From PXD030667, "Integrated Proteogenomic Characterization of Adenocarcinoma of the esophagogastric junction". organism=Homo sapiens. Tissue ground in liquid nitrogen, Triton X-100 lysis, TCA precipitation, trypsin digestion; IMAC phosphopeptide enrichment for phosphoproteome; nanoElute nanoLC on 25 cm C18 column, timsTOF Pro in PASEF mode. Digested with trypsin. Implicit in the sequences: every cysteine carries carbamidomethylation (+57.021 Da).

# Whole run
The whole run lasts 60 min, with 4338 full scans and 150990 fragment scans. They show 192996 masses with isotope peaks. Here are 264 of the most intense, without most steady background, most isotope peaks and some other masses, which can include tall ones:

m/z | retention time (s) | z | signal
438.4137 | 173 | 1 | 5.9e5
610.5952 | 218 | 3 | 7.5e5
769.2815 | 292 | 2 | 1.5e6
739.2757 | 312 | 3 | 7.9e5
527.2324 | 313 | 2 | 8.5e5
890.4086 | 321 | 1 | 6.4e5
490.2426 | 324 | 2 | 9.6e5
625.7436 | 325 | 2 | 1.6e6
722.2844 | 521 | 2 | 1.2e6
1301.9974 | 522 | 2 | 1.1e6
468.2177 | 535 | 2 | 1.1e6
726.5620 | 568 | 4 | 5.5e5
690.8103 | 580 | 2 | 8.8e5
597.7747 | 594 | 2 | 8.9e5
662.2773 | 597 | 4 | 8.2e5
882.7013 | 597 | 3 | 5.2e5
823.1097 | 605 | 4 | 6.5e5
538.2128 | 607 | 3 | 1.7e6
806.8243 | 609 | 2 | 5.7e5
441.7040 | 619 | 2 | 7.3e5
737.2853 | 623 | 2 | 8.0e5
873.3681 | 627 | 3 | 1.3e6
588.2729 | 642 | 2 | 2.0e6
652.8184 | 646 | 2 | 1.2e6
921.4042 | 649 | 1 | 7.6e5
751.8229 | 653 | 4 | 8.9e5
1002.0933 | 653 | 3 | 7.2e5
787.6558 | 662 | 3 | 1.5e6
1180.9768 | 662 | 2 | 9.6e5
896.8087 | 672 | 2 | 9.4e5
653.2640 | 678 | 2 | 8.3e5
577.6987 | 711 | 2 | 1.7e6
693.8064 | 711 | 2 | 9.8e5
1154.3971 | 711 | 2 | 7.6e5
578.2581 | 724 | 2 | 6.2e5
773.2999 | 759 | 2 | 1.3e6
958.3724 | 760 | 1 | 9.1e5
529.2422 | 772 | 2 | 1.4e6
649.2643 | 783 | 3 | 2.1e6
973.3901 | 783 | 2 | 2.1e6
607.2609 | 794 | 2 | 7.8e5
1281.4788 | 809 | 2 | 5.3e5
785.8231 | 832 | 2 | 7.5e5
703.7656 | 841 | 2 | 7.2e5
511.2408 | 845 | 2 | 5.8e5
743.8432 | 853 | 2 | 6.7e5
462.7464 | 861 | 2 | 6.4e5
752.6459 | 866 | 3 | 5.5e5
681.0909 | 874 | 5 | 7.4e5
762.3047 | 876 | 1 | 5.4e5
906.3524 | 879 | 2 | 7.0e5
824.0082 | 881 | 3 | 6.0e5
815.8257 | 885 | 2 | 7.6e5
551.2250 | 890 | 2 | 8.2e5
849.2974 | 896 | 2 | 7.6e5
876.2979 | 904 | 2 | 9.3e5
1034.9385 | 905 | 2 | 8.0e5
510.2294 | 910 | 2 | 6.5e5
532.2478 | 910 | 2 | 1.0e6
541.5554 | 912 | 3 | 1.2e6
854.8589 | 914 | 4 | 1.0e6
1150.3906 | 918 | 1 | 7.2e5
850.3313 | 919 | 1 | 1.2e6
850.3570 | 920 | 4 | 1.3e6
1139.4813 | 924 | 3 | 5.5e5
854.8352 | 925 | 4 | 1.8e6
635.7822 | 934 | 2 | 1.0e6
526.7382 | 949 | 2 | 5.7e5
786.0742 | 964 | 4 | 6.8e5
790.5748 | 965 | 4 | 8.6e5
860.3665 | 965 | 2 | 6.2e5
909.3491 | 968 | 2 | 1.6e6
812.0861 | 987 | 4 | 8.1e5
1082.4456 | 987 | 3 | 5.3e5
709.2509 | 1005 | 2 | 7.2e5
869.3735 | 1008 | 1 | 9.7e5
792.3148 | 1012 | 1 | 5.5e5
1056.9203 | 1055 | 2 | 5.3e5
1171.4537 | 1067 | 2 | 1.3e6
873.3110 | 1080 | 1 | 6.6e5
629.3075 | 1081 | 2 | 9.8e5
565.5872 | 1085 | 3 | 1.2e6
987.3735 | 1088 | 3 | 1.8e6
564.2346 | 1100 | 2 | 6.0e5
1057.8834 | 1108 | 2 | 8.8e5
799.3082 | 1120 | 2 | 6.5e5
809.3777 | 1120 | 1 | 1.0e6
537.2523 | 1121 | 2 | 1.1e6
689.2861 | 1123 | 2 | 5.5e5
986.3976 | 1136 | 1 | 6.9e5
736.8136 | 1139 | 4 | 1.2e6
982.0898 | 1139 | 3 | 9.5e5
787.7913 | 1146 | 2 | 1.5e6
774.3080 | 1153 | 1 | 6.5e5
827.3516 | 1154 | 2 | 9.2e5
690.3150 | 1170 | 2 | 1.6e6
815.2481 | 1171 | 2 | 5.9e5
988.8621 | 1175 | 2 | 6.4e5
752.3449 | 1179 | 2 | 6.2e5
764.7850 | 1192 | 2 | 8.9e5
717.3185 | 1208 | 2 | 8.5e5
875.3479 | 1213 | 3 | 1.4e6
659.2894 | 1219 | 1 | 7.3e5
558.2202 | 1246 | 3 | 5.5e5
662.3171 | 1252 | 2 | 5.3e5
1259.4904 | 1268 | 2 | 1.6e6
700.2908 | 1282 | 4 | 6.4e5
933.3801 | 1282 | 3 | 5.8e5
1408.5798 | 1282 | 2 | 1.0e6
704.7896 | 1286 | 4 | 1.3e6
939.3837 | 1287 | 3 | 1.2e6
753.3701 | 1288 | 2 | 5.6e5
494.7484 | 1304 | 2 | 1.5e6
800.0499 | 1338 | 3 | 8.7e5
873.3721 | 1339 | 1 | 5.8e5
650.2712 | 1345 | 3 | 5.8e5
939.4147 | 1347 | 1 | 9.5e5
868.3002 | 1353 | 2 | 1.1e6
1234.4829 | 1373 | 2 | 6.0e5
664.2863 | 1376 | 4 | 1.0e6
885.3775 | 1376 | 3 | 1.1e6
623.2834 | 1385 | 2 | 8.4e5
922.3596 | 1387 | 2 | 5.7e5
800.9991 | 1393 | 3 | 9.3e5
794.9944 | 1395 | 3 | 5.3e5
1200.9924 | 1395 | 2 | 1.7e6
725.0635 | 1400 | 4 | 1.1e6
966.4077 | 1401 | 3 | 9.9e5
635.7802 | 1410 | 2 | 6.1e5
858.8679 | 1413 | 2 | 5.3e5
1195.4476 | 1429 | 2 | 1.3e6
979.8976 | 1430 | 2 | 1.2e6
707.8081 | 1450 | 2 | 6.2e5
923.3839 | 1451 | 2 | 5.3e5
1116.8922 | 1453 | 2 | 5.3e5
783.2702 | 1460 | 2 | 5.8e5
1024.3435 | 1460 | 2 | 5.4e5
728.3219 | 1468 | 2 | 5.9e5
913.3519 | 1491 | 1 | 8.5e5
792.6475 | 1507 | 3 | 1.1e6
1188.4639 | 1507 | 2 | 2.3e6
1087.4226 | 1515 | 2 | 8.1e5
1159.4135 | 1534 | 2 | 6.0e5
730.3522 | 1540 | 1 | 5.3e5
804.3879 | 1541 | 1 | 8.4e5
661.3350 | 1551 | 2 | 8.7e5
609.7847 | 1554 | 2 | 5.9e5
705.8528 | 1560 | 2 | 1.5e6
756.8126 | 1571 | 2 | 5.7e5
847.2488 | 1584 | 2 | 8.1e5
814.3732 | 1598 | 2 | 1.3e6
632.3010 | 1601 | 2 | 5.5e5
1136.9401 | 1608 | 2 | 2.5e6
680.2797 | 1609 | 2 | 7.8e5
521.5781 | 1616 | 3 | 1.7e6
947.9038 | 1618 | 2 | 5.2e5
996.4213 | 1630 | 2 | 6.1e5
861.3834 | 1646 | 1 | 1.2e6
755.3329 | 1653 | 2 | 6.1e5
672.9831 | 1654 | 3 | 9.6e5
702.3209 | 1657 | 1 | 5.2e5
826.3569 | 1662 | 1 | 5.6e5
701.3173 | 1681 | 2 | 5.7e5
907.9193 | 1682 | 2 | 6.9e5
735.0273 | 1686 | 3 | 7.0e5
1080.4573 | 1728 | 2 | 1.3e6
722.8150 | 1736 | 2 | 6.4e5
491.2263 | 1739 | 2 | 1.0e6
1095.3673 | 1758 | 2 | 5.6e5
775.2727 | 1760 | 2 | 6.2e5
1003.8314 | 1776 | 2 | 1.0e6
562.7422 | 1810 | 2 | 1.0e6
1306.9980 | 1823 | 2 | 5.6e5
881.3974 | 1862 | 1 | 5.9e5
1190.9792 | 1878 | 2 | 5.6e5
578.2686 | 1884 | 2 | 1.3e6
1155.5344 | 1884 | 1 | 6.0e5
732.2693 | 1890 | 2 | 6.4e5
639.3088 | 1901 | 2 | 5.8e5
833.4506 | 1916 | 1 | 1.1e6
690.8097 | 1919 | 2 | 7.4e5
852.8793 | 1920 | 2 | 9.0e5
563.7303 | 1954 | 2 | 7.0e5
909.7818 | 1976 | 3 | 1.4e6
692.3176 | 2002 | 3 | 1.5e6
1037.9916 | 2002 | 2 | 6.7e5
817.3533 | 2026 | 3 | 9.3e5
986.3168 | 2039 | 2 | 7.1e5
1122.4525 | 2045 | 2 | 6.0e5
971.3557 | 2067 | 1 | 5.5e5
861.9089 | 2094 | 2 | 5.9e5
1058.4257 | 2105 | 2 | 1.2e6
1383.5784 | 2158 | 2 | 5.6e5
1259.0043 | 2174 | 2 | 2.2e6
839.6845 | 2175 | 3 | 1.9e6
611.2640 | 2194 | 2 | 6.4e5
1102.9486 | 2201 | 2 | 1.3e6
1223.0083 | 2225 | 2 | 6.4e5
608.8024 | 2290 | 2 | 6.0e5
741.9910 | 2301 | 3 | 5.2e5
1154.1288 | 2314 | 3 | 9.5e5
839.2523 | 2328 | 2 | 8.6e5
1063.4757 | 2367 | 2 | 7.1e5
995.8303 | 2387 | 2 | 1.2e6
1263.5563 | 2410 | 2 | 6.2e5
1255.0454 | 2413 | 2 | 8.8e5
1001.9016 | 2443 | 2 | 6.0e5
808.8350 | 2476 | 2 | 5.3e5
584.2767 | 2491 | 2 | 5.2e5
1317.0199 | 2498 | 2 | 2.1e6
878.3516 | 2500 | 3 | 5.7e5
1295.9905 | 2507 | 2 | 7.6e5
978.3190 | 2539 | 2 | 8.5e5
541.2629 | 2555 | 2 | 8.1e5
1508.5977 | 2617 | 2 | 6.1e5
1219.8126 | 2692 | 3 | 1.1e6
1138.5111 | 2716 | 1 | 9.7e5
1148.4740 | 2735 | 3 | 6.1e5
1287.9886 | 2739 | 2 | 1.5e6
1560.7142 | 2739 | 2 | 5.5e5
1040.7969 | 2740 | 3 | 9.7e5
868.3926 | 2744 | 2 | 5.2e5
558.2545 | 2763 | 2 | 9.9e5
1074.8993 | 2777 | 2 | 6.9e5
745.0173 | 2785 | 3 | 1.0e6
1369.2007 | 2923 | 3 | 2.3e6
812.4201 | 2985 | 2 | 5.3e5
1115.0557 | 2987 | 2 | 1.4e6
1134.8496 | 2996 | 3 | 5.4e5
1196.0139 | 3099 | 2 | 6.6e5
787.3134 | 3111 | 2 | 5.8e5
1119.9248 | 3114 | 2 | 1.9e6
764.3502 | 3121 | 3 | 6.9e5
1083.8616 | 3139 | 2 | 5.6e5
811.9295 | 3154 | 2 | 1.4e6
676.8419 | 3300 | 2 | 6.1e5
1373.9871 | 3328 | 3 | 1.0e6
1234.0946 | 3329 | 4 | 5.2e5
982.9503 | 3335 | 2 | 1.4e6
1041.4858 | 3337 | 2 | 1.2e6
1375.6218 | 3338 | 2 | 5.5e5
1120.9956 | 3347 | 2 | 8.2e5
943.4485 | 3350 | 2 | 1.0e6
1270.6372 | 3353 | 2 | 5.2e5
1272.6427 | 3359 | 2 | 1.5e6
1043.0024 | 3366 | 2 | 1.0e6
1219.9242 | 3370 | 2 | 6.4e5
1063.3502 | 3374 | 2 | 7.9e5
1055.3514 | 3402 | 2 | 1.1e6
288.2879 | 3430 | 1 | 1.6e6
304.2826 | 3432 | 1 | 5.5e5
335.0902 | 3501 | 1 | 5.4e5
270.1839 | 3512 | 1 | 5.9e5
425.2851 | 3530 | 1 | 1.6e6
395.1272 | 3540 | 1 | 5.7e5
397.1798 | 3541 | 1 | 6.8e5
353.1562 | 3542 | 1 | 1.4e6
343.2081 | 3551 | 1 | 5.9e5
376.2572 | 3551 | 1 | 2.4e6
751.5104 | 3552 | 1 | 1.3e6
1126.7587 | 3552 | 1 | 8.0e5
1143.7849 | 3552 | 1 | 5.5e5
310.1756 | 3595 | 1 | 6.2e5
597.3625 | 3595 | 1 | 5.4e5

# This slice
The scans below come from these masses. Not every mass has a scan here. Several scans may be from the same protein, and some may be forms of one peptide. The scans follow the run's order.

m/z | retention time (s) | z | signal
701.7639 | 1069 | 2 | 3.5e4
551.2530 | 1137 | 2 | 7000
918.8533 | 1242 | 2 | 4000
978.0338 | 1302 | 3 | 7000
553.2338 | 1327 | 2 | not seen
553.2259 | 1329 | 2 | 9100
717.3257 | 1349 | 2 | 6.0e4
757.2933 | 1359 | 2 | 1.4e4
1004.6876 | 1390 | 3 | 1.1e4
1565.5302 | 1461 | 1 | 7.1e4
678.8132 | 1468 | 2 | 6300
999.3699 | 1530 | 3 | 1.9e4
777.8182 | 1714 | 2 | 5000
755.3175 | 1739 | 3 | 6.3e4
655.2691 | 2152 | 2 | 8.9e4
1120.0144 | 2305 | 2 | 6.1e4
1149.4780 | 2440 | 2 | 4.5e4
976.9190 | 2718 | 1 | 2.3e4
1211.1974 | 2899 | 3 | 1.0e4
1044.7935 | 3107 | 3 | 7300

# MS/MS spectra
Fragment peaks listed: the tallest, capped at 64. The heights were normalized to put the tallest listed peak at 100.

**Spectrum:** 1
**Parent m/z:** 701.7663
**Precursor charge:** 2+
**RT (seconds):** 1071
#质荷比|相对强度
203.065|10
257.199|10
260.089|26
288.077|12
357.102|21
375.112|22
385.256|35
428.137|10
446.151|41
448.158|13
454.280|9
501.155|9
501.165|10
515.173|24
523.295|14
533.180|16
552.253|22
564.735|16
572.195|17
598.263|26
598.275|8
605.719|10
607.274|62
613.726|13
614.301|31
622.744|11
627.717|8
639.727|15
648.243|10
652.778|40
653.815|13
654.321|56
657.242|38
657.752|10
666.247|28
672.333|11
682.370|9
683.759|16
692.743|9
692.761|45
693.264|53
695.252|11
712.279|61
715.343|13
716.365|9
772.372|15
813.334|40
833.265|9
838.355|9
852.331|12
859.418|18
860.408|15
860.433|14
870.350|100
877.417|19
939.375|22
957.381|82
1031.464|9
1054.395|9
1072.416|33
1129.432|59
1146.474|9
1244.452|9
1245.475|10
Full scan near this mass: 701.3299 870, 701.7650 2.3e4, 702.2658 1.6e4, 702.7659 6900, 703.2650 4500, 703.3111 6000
Peptide candidates:
  ASDGDSGTCS[Phospho]PLR [99%]
From: Alpha-adducin (ADD1, P35611)
Peak assignments: 870.350 [y7], 957.381 [y8], 712.279 [y5], 1129.432 [y10], 693.264 [parent-NH3^2], 692.761 [parent-H2O^2], 446.151 [b5], 652.778 [parent-H3PO4^2], 813.334 [y6], 657.242 [y12-H2O^2], 385.256 [y3], 1072.416 [y9], 614.301 [y5-H3PO4], 666.247 [y12^2], 260.089 [internal-SDG], 515.173 [b6-H2O], 552.253 [y4], 939.375 [y8-H2O], 375.112 [internal-SDGD], 859.418 [y8-H3PO4], 572.195 [b7-H2O], 533.180 [b6], 772.372 [y7-H3PO4], 613.726 [y11-H2O^2], 715.343 [y6-H3PO4], 852.331 [y7-H2O], 695.252 [y5-NH3], 622.744 [y11^2], 428.137 [b5-H2O], 203.065 [internal-SD], 1031.464 [y10-H3PO4], 1054.395 [y9-H2O], 1244.452 [y11], 833.265 [b9-H2O], 1146.474 [y11-H3PO4], 454.280 [y4-H3PO4]

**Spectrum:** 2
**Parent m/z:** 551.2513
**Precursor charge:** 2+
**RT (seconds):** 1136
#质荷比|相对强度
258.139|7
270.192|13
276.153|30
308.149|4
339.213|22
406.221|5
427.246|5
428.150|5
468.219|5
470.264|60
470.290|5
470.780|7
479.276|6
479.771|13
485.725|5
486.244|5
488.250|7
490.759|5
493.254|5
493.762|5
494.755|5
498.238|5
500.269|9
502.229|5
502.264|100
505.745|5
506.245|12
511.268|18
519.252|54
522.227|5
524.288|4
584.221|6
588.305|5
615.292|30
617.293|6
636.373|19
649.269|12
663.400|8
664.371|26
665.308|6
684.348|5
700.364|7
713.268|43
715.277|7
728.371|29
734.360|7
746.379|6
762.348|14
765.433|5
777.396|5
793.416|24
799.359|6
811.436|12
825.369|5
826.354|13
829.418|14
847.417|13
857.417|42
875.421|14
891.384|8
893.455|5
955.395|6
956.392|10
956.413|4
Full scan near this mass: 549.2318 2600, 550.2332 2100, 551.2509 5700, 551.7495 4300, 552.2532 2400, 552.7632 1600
Peptide candidates:
  RLS[Phospho]M[Oxidation]EIEK [95%]
From: Merlin (NF2, P35240)
Peak assignments: 502.264 [parent-H3PO4^2], 519.252 [parent-CH4SO^2], 713.268 [b5], 857.417 [b7-H3PO4], 276.153 [y2], 615.292 [b5-H3PO4], 728.371 [b6-H3PO4], 339.213 [b3-H3PO4], 762.348 [b6-CH4SO], 847.417 [y7-H3PO4], 270.192 [b2], 826.354 [b6], 649.269 [b5-CH4SO], 500.269 [y4-H2O], 584.221 [b4], 665.308 [y5], 955.395 [b7], 486.244 [b4-H3PO4], 308.149 [b5-H3PO4^2]

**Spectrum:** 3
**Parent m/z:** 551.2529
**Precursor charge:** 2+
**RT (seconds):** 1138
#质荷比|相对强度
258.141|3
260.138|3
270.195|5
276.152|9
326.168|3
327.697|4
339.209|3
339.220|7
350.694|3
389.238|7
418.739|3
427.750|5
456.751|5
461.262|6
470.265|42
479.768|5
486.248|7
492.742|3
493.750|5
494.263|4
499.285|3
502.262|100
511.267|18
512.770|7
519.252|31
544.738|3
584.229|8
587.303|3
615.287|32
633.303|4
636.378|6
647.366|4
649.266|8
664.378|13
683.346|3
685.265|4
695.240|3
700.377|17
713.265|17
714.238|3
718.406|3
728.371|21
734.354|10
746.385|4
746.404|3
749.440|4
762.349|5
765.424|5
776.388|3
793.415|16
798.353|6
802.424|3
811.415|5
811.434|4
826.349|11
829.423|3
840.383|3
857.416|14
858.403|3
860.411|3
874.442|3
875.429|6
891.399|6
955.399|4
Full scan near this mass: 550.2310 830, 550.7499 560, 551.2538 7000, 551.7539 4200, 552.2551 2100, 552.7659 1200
The same precursor as scan 2 and at about the same time. The peaks in common include scan 2's b2, b4, b5, b6, b7 and y2.
Peptide candidates:
  RLS[Phospho]M[Oxidation]EIEK [85%]
From: Merlin (NF2, P35240)
Peak assignments: 502.262 [parent-H3PO4^2], 615.287 [b5-H3PO4], 519.252 [parent-CH4SO^2], 728.371 [b6-H3PO4], 713.265 [b5], 857.416 [b7-H3PO4], 826.349 [b6], 276.152 [y2], 584.229 [b4], 649.266 [b5-CH4SO], 389.238 [y3], 486.248 [b4-H3PO4], 798.353 [a6], 891.399 [b7-CH4SO], 762.349 [b6-CH4SO], 270.195 [b2], 955.399 [b7], 258.141 [y2-H2O], 339.209 [b3-H3PO4]

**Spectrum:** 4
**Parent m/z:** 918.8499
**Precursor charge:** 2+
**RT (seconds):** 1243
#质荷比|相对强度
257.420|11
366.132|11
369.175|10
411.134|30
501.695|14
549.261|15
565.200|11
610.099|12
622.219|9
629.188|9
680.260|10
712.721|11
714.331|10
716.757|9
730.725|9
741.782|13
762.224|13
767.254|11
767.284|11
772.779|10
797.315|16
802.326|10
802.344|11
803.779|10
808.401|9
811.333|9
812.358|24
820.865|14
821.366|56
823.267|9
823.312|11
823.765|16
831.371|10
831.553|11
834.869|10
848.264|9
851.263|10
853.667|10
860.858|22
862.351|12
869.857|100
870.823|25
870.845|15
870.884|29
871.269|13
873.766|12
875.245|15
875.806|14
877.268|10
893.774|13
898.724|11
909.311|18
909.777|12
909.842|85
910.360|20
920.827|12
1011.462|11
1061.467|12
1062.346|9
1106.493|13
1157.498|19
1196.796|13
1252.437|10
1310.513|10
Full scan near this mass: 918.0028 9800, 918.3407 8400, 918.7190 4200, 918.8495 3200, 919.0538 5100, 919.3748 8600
Peptide candidates: no reliable match

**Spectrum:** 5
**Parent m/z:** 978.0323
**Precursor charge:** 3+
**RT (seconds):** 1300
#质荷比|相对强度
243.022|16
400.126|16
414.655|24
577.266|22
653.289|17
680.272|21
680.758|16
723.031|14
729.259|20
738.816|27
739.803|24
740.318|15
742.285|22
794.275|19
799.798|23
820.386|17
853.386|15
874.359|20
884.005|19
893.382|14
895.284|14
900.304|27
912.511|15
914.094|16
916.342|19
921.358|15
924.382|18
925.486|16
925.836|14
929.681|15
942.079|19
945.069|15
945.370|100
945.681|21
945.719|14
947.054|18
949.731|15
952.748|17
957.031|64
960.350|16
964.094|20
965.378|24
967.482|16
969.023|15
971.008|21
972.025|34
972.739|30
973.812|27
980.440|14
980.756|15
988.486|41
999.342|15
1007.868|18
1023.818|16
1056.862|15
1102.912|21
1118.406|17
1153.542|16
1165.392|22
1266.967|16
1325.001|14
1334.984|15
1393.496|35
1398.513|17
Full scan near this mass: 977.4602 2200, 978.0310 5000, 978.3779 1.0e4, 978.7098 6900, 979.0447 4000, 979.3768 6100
Peptide candidates:
  M[Oxidation]HDGELEEQEEDDEKS[Phospho]DSEGGDLDK [75%]
  M[Oxidation]HDGELEEQEEDDEKSDS[Phospho]EGGDLDK [15%]
From: Midasin (MDN1, Q9NU22)
Peak assignments for the leading candidate: 945.370 [parent-H3PO4^3], 1393.496 [b24^2], 972.025 [parent-H2O^3], 414.655 [b7^2], 680.272 [y12^2], 729.259 [y13-NH3^2], 1007.868 [b17-H3PO4^2], 400.126 [b3], 1266.967 [y22^2], 999.342 [b16^2], 1056.862 [b17^2]

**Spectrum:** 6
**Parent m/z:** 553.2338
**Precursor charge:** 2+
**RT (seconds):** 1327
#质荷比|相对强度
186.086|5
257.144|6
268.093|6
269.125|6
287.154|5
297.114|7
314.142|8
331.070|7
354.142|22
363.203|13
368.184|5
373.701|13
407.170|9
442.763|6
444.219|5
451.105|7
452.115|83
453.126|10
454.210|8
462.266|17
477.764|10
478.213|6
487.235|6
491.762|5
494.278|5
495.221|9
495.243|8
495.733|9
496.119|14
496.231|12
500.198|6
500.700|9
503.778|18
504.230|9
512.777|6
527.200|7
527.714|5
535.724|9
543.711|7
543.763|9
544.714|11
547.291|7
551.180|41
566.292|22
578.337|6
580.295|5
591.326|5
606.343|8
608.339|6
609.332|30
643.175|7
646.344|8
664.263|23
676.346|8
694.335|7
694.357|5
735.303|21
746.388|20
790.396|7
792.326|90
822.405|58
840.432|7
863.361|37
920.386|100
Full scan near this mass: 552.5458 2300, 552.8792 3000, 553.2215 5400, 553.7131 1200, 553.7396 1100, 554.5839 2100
Peptide candidates:
  GQGAGALVHS[Phospho]E [99%]
From: Cysteine and glycine-rich protein 1 (CSRP1, P21291)
Peak assignments: 920.386 [y9], 792.326 [y7], 452.115 [y3], 822.405 [y9-H3PO4], 551.180 [y4], 863.361 [y8], 664.263 [y5], 566.292 [y5-H3PO4], 354.142 [b5-NH3], 735.303 [y6], 544.714 [parent-NH3^2], 314.142 [b4], 297.114 [b4-NH3], 186.086 [b2], 694.357 [y7-H3PO4]

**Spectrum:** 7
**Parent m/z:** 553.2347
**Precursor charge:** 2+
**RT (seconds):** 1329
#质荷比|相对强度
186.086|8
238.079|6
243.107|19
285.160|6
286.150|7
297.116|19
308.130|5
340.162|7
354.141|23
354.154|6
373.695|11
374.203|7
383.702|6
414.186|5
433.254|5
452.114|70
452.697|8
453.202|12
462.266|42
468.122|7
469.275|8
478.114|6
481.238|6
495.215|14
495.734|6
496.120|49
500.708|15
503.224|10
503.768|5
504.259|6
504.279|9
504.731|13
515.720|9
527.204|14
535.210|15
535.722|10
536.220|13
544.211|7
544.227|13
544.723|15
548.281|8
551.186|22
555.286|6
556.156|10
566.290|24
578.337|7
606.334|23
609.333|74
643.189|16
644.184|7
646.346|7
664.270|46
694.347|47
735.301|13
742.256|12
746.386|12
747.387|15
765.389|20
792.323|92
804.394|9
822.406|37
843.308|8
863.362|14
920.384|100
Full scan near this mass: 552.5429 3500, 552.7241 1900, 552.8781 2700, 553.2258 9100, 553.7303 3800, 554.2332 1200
Same precursor as scan 6 and at about the same time. Shared peaks include that scan's b2, y3, y4, y5, y6, y7, y8 and y9.
Peptide candidates:
  GQGAGALVHS[Phospho]E [99%]
From: Cysteine and glycine-rich protein 1 (CSRP1, P21291)
Peak assignments: 920.384 [y9], 792.323 [y7], 452.114 [y3], 694.347 [y7-H3PO4], 664.270 [y5], 822.406 [y9-H3PO4], 566.290 [y5-H3PO4], 354.141 [b5-NH3], 551.186 [y4], 765.389 [y8-H3PO4], 297.116 [b4-NH3], 243.107 [b3], 544.723 [parent-NH3^2], 863.362 [y8], 544.227 [parent-H2O^2], 735.301 [y6], 453.202 [y4-H3PO4], 515.720 [y10-H2O^2], 186.086 [b2], 555.286 [b7]

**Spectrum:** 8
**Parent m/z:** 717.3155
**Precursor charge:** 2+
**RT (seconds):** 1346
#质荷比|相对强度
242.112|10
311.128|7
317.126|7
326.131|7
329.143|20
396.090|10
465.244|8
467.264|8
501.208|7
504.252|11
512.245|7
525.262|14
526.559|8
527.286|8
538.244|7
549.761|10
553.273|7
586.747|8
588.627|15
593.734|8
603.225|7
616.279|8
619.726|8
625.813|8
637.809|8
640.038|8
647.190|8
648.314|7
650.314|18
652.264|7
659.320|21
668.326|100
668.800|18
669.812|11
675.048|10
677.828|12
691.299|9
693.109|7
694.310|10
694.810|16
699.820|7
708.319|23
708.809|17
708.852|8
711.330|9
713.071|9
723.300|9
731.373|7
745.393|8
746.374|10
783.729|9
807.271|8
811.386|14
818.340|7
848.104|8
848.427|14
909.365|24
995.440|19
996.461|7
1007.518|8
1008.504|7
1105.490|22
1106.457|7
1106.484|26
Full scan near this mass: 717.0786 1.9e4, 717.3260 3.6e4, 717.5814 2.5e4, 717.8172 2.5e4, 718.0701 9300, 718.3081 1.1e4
Peptide candidates:
  SPGSPVGEGTGS[Phospho]PPK [85%]
From: Alpha-adducin (ADD1, P35611)
Peak assignments: 668.326 [parent-H3PO4^2], 1106.484 [y11+i], 909.365 [y9], 708.319 [parent-H2O^2], 1105.490 [y11], 329.143 [b4], 995.440 [b12-H3PO4], 708.809 [parent-NH3^2], 525.262 [b6], 811.386 [y9-H3PO4], 504.252 [y11-H3PO4^2], 242.112 [b3], 711.330 [b8], 723.300 [y7], 467.264 [y5-H3PO4], 1007.518 [y11-H3PO4], 311.128 [b4-H2O]

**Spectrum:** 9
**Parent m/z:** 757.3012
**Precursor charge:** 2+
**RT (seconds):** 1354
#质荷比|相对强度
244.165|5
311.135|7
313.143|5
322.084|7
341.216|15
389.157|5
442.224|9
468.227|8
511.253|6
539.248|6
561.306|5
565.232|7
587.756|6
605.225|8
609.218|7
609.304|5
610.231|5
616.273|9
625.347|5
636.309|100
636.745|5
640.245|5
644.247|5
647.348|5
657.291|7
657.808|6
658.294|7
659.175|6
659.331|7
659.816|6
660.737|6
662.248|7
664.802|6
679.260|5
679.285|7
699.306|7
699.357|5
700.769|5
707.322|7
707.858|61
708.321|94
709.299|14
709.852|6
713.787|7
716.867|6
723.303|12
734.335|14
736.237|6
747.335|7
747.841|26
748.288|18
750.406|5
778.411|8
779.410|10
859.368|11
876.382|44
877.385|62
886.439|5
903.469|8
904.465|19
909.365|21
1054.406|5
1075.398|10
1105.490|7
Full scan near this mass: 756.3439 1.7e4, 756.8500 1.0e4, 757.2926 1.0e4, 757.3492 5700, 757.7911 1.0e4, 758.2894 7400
Compared with scan 8, the neutral mass is about 79.97 Da heavier. The peaks in common include scan 8's y7, y9 and y11. Moved by the same mass: that scan's b6 to 605.225.
Peptide candidates:
  SPGS[Phospho]PVGEGTGS[Phospho]PPK [95%]
From: Alpha-adducin (ADD1, P35611)
Peak assignments: 708.321 [parent-H3PO4^2], 909.365 [y9], 748.288 [parent-H2O^2], 341.216 [y3], 723.303 [y7], 1075.398 [b12-H3PO4], 616.273 [y13-H3PO4^2], 605.225 [b6], 1105.490 [y11], 662.248 [b7], 565.232 [y5], 311.135 [b4-H3PO4], 713.787 [y14^2], 664.802 [y14-H3PO4^2], 587.756 [y12-H3PO4^2], 244.165 [y2], 644.247 [b7-H2O], 636.745 [y12^2]

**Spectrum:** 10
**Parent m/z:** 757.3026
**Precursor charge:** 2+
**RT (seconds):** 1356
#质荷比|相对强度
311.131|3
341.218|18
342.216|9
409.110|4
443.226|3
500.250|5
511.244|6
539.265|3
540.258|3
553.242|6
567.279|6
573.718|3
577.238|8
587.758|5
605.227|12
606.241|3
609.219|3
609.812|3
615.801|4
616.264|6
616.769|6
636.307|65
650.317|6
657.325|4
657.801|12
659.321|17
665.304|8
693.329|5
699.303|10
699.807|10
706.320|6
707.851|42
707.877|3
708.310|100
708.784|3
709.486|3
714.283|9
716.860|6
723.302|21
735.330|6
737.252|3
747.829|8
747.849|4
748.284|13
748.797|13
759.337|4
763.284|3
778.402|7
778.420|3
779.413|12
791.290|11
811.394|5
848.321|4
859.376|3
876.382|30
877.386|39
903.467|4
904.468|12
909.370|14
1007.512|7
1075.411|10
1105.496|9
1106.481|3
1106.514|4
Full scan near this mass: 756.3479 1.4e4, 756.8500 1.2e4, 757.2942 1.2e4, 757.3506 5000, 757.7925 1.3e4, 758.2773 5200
The same precursor as scan 9 and at about the same time. Recurring here: that scan's b6, y3, y7, y9 and y11.
Peptide candidates:
  SPGS[Phospho]PVGEGTGS[Phospho]PPK [85%]
  S[Phospho]PGSPVGEGTGS[Phospho]PPK [10%]
  SPGS[Phospho]PVGEGT[Phospho]GSPPK [5%]
From: Alpha-adducin (ADD1, P35611)
Peak assignments for the leading candidate: 708.310 [parent-H3PO4^2], 723.302 [y7], 341.218 [y3], 909.370 [y9], 748.797 [parent-NH3^2], 748.284 [parent-H2O^2], 605.227 [b6], 791.290 [b8], 1075.411 [b12-H3PO4], 1105.496 [y11], 577.238 [a6], 1007.512 [y11-H3PO4], 553.242 [y11^2], 616.769 [y13-H3PO4^2+i], 616.264 [y13-H3PO4^2], 587.758 [y12-H3PO4^2], 693.329 [b8-H3PO4], 811.394 [y9-H3PO4], 409.110 [b4], 848.321 [b9], 311.131 [b4-H3PO4]

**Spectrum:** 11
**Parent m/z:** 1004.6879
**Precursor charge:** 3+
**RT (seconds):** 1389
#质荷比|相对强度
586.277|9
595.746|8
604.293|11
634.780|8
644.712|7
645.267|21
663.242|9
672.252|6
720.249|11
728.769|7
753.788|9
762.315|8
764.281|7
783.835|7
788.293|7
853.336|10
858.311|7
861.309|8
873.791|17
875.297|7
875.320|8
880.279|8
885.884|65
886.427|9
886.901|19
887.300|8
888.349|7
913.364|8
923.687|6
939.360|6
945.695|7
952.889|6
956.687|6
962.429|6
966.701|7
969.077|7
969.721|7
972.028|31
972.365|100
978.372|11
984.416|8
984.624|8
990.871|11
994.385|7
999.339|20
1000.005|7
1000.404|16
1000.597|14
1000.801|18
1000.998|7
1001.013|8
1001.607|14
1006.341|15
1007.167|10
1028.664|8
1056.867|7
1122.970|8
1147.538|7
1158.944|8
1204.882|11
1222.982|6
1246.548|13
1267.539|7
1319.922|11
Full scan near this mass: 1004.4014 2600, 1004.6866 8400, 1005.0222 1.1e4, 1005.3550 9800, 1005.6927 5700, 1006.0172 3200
Peptide candidates:
  M[Oxidation]HDGELEEQEEDDEKS[Phospho]DS[Phospho]EGGDLDK [90%]
From: Midasin (MDN1, Q9NU22)
Peak assignments: 972.365 [parent-H3PO4^3+i], 972.028 [parent-H3PO4^3], 999.339 [b16^2], 1204.882 [b19^2], 604.293 [y6], 720.249 [y12^2], 586.277 [y6-H2O], 663.242 [b11-H2O^2], 728.769 [y13-H3PO4^2], 1056.867 [b17^2], 939.360 [b8-H2O], 672.252 [b11^2]

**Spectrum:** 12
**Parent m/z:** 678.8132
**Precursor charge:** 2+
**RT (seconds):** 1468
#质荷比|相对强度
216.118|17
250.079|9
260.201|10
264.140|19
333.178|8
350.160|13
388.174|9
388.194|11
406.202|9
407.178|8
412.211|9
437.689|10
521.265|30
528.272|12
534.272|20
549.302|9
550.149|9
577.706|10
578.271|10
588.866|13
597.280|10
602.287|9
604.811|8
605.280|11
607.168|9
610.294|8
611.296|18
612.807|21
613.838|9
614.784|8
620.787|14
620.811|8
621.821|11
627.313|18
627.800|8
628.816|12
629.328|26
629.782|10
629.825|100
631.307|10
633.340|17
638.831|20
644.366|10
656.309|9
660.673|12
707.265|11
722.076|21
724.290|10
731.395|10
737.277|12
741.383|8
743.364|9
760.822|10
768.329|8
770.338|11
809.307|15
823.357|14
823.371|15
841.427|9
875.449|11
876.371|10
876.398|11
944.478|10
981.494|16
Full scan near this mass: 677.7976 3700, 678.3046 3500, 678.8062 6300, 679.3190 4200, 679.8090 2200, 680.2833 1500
Peptide candidates:
  KADS[Phospho]LEVQQMK [99%]
From: Merlin (NF2, P35240)
Peak assignments: 629.825 [parent-H3PO4^2], 534.272 [y4], 633.340 [y5], 981.494 [b9-H3PO4], 823.357 [b7], 707.265 [b6-NH3], 875.449 [y7], 944.478 [y8-H3PO4], 724.290 [b6]

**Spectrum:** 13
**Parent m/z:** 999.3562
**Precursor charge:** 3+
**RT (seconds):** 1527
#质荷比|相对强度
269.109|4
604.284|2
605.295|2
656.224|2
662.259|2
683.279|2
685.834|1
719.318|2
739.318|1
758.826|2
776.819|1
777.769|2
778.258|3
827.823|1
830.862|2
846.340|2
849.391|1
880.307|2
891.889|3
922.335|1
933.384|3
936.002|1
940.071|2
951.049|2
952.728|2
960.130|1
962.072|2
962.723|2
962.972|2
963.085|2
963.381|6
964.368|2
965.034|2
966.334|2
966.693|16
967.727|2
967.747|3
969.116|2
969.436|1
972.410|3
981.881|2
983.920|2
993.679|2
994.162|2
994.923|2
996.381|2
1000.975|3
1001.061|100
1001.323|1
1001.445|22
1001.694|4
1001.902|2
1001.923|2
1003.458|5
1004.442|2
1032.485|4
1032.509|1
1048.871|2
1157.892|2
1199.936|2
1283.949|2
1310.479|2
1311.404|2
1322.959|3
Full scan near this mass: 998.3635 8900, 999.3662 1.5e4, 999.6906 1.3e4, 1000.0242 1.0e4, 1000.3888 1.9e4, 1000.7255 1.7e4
Peptide candidates:
  MHDGELEEQEEDDEKS[Phospho]DS[Phospho]EGGDLDK [90%]
From: Midasin (MDN1, Q9NU22)
Peak assignments: 966.693 [parent-H3PO4^3], 269.109 [b2], 1048.871 [b17^2], 604.284 [y6], 777.769 [y13^2], 993.679 [parent-NH3^3], 1310.479 [y11], 1311.404 [b22^2], 683.279 [b6]

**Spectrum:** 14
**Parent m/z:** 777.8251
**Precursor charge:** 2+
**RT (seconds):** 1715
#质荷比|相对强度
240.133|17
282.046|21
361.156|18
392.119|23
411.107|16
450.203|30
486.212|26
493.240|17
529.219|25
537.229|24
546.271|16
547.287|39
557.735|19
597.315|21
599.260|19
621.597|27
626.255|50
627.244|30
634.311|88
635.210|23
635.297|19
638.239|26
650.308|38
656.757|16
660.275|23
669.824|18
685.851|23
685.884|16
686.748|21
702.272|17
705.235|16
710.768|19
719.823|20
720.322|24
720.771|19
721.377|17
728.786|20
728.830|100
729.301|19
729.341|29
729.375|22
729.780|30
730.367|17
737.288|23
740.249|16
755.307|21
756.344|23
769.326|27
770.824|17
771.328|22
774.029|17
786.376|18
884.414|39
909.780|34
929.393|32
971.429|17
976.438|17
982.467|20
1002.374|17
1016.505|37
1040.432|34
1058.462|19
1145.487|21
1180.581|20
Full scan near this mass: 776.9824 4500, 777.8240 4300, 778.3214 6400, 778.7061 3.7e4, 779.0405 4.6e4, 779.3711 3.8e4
Peptide candidates:
  QLS[Phospho]SSSSYSGDISR selected as M+1 [85%]
From: Multidrug resistance-associated protein 1 (ABCC1, P33527)
Peak assignments: 634.311 [y6], 884.414 [y8], 547.287 [y5], 486.212 [y9^2], 392.119 [b3-NH3], 1145.487 [y11], 1058.462 [y10], 971.429 [y9], 656.757 [y12^2], 740.249 [b7-NH3]

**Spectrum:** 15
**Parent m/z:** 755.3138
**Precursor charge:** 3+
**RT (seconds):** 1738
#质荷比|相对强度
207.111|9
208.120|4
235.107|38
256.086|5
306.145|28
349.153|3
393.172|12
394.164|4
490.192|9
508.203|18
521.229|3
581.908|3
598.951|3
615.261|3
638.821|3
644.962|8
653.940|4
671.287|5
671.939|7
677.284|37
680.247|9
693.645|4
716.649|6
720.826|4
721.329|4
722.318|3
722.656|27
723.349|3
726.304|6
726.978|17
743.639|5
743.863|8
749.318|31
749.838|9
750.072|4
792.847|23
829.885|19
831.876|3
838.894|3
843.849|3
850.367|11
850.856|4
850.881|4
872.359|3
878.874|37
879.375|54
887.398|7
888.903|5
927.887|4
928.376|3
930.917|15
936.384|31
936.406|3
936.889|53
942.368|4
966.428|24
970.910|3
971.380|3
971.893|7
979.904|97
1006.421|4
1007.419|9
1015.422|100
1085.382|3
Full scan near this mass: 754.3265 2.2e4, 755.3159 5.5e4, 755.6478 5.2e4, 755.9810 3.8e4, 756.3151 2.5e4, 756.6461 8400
Peptide candidates:
  SFASDGDSGTCSPLRHS[Phospho]FQK [65%]
  SFASDGDSGTCS[Phospho]PLRHSFQK [25%]
From: Alpha-adducin (ADD1, P35611)
Peak assignments for the leading candidate: 1015.422 [y18^2], 979.904 [y17^2], 879.375 [y15^2+i], 936.889 [y16^2+i], 235.107 [b2], 878.874 [y15^2], 677.284 [y18^3], 936.384 [y16^2], 749.318 [parent-H2O^3], 306.145 [b3], 722.656 [parent-H3PO4^3], 966.428 [y18-H3PO4^2], 792.847 [y13^2], 829.885 [y15-H3PO4^2], 508.203 [b5], 930.917 [y17-H3PO4^2], 393.172 [b4], 850.367 [y14^2], 680.247 [b7], 207.111 [a2], 490.192 [b5-H2O], 743.863 [y13-H3PO4^2], 887.398 [y16-H3PO4^2], 726.304 [y5], 721.329 [y11^2+i], 927.887 [y16-NH3^2], 1006.421 [y18-H2O^2], 720.826 [y11^2], 1085.382 [b11], 970.910 [y17-H2O^2], 971.380 [y17-NH3^2]

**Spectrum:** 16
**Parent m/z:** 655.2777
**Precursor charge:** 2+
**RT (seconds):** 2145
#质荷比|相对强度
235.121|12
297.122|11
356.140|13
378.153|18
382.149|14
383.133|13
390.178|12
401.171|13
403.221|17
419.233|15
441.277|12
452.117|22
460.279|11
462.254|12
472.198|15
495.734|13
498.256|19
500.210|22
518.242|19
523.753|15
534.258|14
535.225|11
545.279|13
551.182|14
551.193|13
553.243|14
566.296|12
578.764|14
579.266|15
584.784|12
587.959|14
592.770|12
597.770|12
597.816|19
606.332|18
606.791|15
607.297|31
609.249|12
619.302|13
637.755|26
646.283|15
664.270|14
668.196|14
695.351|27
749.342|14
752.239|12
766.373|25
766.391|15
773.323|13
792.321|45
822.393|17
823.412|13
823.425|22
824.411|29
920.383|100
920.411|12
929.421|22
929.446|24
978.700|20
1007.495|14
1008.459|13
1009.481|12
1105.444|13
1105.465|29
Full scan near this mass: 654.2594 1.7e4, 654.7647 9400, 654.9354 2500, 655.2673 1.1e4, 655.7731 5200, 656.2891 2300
Against scan 7, the neutral mass is about 204.09 Da heavier. Recurring here: that scan's y3, y4, y5, y7 and y9. Moved by the same mass: that scan's b2 to 390.178 (b4 here).
Peptide candidates:
  GFGQGAGALVHS[Phospho]E [99%]
From: Cysteine and glycine-rich protein 1 (CSRP1, P21291)
Peak assignments: 920.383 [y9], 792.321 [y7], 1105.465 [y11], 452.117 [y3], 498.256 [b11^2], 518.242 [b6], 646.283 [b8], 551.182 [y4], 664.270 [y5], 1007.495 [y11-H3PO4], 553.243 [y11^2], 566.296 [y5-H3PO4], 390.178 [b4]

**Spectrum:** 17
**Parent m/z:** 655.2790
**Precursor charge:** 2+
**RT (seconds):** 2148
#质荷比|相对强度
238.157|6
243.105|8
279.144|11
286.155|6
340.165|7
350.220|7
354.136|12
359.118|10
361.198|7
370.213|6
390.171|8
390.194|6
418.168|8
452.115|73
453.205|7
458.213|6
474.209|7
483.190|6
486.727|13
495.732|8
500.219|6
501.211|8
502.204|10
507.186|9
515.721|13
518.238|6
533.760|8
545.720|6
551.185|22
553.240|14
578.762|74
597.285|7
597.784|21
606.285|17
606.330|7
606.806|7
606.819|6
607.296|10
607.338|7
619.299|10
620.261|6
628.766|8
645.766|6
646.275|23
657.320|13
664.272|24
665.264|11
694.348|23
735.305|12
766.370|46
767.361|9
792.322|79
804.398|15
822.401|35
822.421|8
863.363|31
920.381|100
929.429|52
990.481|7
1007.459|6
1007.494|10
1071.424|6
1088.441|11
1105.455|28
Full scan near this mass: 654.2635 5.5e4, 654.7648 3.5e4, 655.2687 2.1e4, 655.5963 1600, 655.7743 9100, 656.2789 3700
Same precursor as scan 16 and at about the same time. Shared peaks include that scan's b6, y3, y4, y5, y7, y9, y11 and y11^2.
Peptide candidates:
  GFGQGAGALVHS[Phospho]E [99%]
From: Cysteine and glycine-rich protein 1 (CSRP1, P21291)
Peak assignments: 920.381 [y9], 792.322 [y7], 452.115 [y3], 822.401 [y9-H3PO4], 863.363 [y8], 1105.455 [y11], 664.272 [y5], 646.275 [parent-H2O^2], 694.348 [y7-H3PO4], 551.185 [y4], 606.285 [parent-H3PO4^2], 553.240 [y11^2], 515.721 [y10-H2O^2], 735.305 [y6], 354.136 [y3-H3PO4], 1088.441 [y11-NH3], 1007.494 [y11-H3PO4], 501.211 [b6-NH3], 390.171 [b4], 350.220 [internal-LVH], 453.205 [y4-H3PO4], 500.219 [b6-H2O], 518.238 [b6]

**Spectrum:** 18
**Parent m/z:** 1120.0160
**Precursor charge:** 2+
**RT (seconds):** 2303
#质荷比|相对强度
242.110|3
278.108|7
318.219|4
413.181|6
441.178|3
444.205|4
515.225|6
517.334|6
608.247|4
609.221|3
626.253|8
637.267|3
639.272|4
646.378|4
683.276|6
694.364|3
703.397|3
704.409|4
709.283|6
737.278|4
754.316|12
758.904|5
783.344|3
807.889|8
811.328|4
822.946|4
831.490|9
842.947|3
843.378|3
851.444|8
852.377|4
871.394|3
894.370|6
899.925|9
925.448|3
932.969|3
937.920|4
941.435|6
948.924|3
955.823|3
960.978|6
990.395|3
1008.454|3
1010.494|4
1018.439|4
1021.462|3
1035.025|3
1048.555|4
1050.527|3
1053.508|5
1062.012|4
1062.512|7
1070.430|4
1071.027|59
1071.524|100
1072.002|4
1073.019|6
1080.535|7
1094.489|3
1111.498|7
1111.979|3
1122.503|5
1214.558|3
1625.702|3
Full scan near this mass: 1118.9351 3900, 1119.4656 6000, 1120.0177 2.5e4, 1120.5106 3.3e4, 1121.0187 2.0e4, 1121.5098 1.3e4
Peptide candidates:
  GYGYGQGAGTLS[Phospho]TDKGESLGIK [70%]
  GYGYGQGAGTLST[Phospho]DKGESLGIK [25%]
From: Cysteine and glycine-rich protein 1 (CSRP1, P21291)
Peak assignments for the leading candidate: 1071.524 [parent-H3PO4^2+i], 1071.027 [parent-H3PO4^2], 754.316 [b8], 899.925 [y18^2], 831.490 [y8], 626.253 [b6], 1111.498 [parent-NH3^2], 278.108 [b3], 413.181 [a4], 960.978 [y20-H3PO4^2], 517.334 [y5], 941.435 [b20-H3PO4^2], 894.370 [b10-H2O], 683.276 [b7], 737.278 [b8-NH3], 811.328 [b9], 646.378 [y6], 608.247 [b6-H2O], 1214.558 [y11], 703.397 [y7], 1008.454 [b11-NH3], 1094.489 [b12-H3PO4], 441.178 [b4], 783.344 [a9], 609.221 [b6-NH3], 694.364 [y14-H3PO4^2]

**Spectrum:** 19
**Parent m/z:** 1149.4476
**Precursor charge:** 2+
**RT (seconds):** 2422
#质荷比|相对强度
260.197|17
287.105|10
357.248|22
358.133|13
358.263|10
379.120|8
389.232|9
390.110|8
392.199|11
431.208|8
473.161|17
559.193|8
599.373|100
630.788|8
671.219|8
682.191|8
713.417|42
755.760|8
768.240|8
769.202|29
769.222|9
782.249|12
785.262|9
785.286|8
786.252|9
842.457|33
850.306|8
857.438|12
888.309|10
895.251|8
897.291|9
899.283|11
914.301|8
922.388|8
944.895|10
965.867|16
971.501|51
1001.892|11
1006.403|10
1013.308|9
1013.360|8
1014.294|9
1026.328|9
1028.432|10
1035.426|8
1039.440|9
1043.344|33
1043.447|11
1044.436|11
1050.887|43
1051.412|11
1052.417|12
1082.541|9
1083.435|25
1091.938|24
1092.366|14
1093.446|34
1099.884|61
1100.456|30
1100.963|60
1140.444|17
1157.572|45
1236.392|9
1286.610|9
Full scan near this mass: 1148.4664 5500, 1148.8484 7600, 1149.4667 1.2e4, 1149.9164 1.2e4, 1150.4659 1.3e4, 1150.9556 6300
Peptide candidates:
  NGGEDT[Phospho]DNEEGEEENPLEIK [99%]
From: Midasin (MDN1, Q9NU22)
Peak assignments: 599.373 [y5], 1100.963 [parent-H3PO4^2+i], 971.501 [y8], 1157.572 [y10], 713.417 [y6], 1043.344 [b10-H3PO4], 842.457 [y7], 1100.456 [parent-H3PO4^2], 769.202 [b7], 1083.435 [y19-H2O^2], 1140.444 [parent-H2O^2], 473.161 [b5], 260.197 [y2], 358.133 [b4], 1043.447 [y19-H3PO4^2], 785.262 [b8-H3PO4], 1082.541 [y9-H2O], 1286.610 [y11], 914.301 [b9-H3PO4], 671.219 [b7-H3PO4]

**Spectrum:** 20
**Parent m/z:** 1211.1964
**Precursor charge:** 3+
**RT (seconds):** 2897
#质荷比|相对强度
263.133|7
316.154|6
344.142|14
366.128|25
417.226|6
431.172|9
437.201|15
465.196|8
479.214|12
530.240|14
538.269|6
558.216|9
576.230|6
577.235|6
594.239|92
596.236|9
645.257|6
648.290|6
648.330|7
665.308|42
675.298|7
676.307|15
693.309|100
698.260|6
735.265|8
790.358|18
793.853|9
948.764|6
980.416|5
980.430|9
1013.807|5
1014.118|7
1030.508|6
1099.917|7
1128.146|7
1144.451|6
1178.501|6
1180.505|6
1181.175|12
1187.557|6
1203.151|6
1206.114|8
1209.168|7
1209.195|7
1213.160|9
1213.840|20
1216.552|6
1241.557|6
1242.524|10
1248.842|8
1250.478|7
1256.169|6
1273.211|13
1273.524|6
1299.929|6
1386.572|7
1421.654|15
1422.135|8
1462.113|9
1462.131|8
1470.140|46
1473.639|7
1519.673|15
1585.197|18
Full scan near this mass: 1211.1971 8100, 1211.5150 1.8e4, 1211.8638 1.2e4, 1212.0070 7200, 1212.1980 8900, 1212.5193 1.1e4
Peptide candidates:
  YSDVEVPASVTGY[Phospho]SFASDGDSGTCSPLRHSFQK [20%]
  YSDVEVPASVTGYSFASDGDSGTCSPLRHS[Phospho]FQK [15%]
  YSDVEVPASVTGYSFASDGDSGTCS[Phospho]PLRHSFQK [10%]
From: Alpha-adducin (ADD1, P35611), if the peptide is right
Peak assignments for the leading candidate: 693.309 [b6], 594.239 [b5], 1470.140 [y27^2], 366.128 [b3], 790.358 [b7], 1519.673 [y28^2], 437.201 [a4], 344.142 [internal-DVE], 1242.524 [y22^2], 465.196 [b4], 675.298 [b6-H2O], 1187.557 [b12-H2O], 576.230 [b5-H2O]

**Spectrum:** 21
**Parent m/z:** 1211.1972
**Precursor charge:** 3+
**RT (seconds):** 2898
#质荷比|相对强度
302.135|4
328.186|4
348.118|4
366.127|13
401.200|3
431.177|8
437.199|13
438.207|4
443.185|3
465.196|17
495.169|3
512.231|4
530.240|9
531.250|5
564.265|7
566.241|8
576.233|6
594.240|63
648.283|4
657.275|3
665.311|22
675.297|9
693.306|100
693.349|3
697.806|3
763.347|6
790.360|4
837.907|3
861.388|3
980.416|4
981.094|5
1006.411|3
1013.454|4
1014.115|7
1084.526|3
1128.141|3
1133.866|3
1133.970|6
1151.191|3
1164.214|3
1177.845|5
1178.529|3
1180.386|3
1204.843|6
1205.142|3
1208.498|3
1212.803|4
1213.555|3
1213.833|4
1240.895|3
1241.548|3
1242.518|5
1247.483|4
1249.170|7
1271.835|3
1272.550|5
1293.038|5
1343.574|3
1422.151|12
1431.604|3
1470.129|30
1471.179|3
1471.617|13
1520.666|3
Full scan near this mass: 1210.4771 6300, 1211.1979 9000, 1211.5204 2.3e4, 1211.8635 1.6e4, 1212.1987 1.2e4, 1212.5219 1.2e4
Peptide candidates:
  YSDVEVPASVTGYSFASDGDSGTCS[Phospho]PLRHSFQK [25%]
  YSDVEVPASVTGYSFASDGDSGTCSPLRHS[Phospho]FQK [25%]
  YSDVEVPASVTGY[Phospho]SFASDGDSGTCSPLRHSFQK [20%]
  YSDVEVPASVTGYSFAS[Phospho]DGDSGTCSPLRHSFQK [5%]
From: Alpha-adducin (ADD1, P35611), if the peptide is right
Peak assignments for the leading candidate: 693.306 [b6], 594.240 [b5], 1470.129 [y27^2], 665.311 [a6], 465.196 [b4], 366.127 [b3], 437.199 [a4], 675.297 [b6-H2O], 431.177 [internal-SDVE], 566.241 [a5], 576.233 [b5-H2O], 1293.038 [y23^2], 1242.518 [y22^2], 328.186 [internal-VEV], 790.360 [b7], 302.135 [internal-SDV], 348.118 [b3-H2O], 1178.529 [parent-H3PO4^3], 1006.411 [y18-H2O^2], 861.388 [b8]

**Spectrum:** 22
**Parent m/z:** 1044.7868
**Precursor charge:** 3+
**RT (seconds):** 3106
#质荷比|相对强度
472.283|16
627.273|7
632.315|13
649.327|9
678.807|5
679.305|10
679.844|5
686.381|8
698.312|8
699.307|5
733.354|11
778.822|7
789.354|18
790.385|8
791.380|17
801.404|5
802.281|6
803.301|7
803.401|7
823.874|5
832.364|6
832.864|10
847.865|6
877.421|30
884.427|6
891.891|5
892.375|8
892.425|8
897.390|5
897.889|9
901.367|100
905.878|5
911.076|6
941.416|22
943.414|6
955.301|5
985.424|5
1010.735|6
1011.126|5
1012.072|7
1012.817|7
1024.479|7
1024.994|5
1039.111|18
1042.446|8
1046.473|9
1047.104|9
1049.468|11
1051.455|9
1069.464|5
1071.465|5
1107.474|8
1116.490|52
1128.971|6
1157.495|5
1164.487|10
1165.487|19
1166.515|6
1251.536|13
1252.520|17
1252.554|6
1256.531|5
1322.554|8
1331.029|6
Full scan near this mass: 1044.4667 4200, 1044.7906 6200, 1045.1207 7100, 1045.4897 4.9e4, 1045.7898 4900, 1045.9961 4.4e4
Peptide candidates:
  KYS[Phospho]DVEVPASVTGYSFASDGDSGTCSPLR [60%]
  KY[Phospho]SDVEVPASVTGYSFASDGDSGTCSPLR [35%]
From: Alpha-adducin (ADD1, P35611)
Peak assignments for the leading candidate: 901.367 [b7], 1116.490 [y22^2], 877.421 [y8], 941.416 [b17^2], 1039.111 [parent-NH3^3], 472.283 [y4], 632.315 [y5], 1251.536 [y12], 733.354 [y6], 1049.468 [y10], 832.864 [b15^2+i], 1164.487 [y11], 1051.455 [b9-H2O], 897.889 [b16-NH3^2+i], 892.425 [b17-H3PO4^2], 790.385 [y7], 1107.474 [y22-H2O^2], 698.312 [b13-H2O^2], 1322.554 [y13], 1042.446 [b19^2], 778.822 [y15^2], 803.401 [b7-H3PO4], 832.364 [b15^2], 1331.029 [b25^2], 1157.495 [y23-NH3^2], 897.390 [b16-NH3^2], 678.807 [b12^2], 1069.464 [b9]

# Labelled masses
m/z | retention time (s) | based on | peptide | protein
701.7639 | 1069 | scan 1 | ASDGDSGTCS[Phospho]PLR | ADD1
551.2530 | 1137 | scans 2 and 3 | RLS[Phospho]M[Oxidation]EIEK | NF2
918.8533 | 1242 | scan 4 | unknown | -
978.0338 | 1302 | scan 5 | M[Oxidation]HDGELEEQEEDDEKS[Phospho]DSEGGDLDK (site uncertain) | MDN1
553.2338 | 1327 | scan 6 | GQGAGALVHS[Phospho]E | CSRP1
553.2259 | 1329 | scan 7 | GQGAGALVHS[Phospho]E | CSRP1
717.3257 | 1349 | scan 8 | SPGSPVGEGTGS[Phospho]PPK | ADD1
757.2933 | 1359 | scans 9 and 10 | SPGS[Phospho]PVGEGTGS[Phospho]PPK | ADD1
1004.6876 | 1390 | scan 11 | M[Oxidation]HDGELEEQEEDDEKS[Phospho]DS[Phospho]EGGDLDK | MDN1
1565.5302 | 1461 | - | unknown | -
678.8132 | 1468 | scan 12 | KADS[Phospho]LEVQQMK | NF2
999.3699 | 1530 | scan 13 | MHDGELEEQEEDDEKS[Phospho]DS[Phospho]EGGDLDK | MDN1
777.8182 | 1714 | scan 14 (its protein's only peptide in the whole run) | QLS[Phospho]SSSSYSGDISR selected as M+1 | ABCC1 (rests on one peptide)
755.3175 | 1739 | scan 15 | SFASDGDSGTCSPLRHS[Phospho]FQK (site uncertain) | ADD1
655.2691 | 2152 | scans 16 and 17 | GFGQGAGALVHS[Phospho]E | CSRP1
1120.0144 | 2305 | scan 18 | GYGYGQGAGTLS[Phospho]TDKGESLGIK (site uncertain) | CSRP1
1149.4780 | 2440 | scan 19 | NGGEDT[Phospho]DNEEGEEENPLEIK | MDN1
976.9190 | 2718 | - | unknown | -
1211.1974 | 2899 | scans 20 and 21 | YSDVEVPASVTGYSFASDGDSGTCS[Phospho]PLRHSFQK (only a guess) | ADD1, if the peptide is right
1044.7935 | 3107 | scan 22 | KYS[Phospho]DVEVPASVTGYSFASDGDSGTCSPLR (site uncertain) | ADD1

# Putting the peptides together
- Scans 1, 8, 9, 10, 15 and 22: 4 peptides of Alpha-adducin (ADD1, P35611). These scans cover residues 355-369 and 406-439 of its 737 residues. Scans 20 and 21 may belong here too.
- Scans 2, 3 and 12: 2 peptides of Merlin (NF2, P35240). These scans cover residues 312-322 and 516-523 of its 595 residues.
- Scans 5, 11, 13 and 19: 2 peptides of Midasin (MDN1, Q9NU22). These scans cover residues 4737-4761 and 4893-4912 of its 5596 residues.
- Scans 6, 7, 16, 17 and 18: 3 peptides of Cysteine and glycine-rich protein 1 (CSRP1, P21291). These scans cover residues 70-91 and 181-193 of its 193 residues.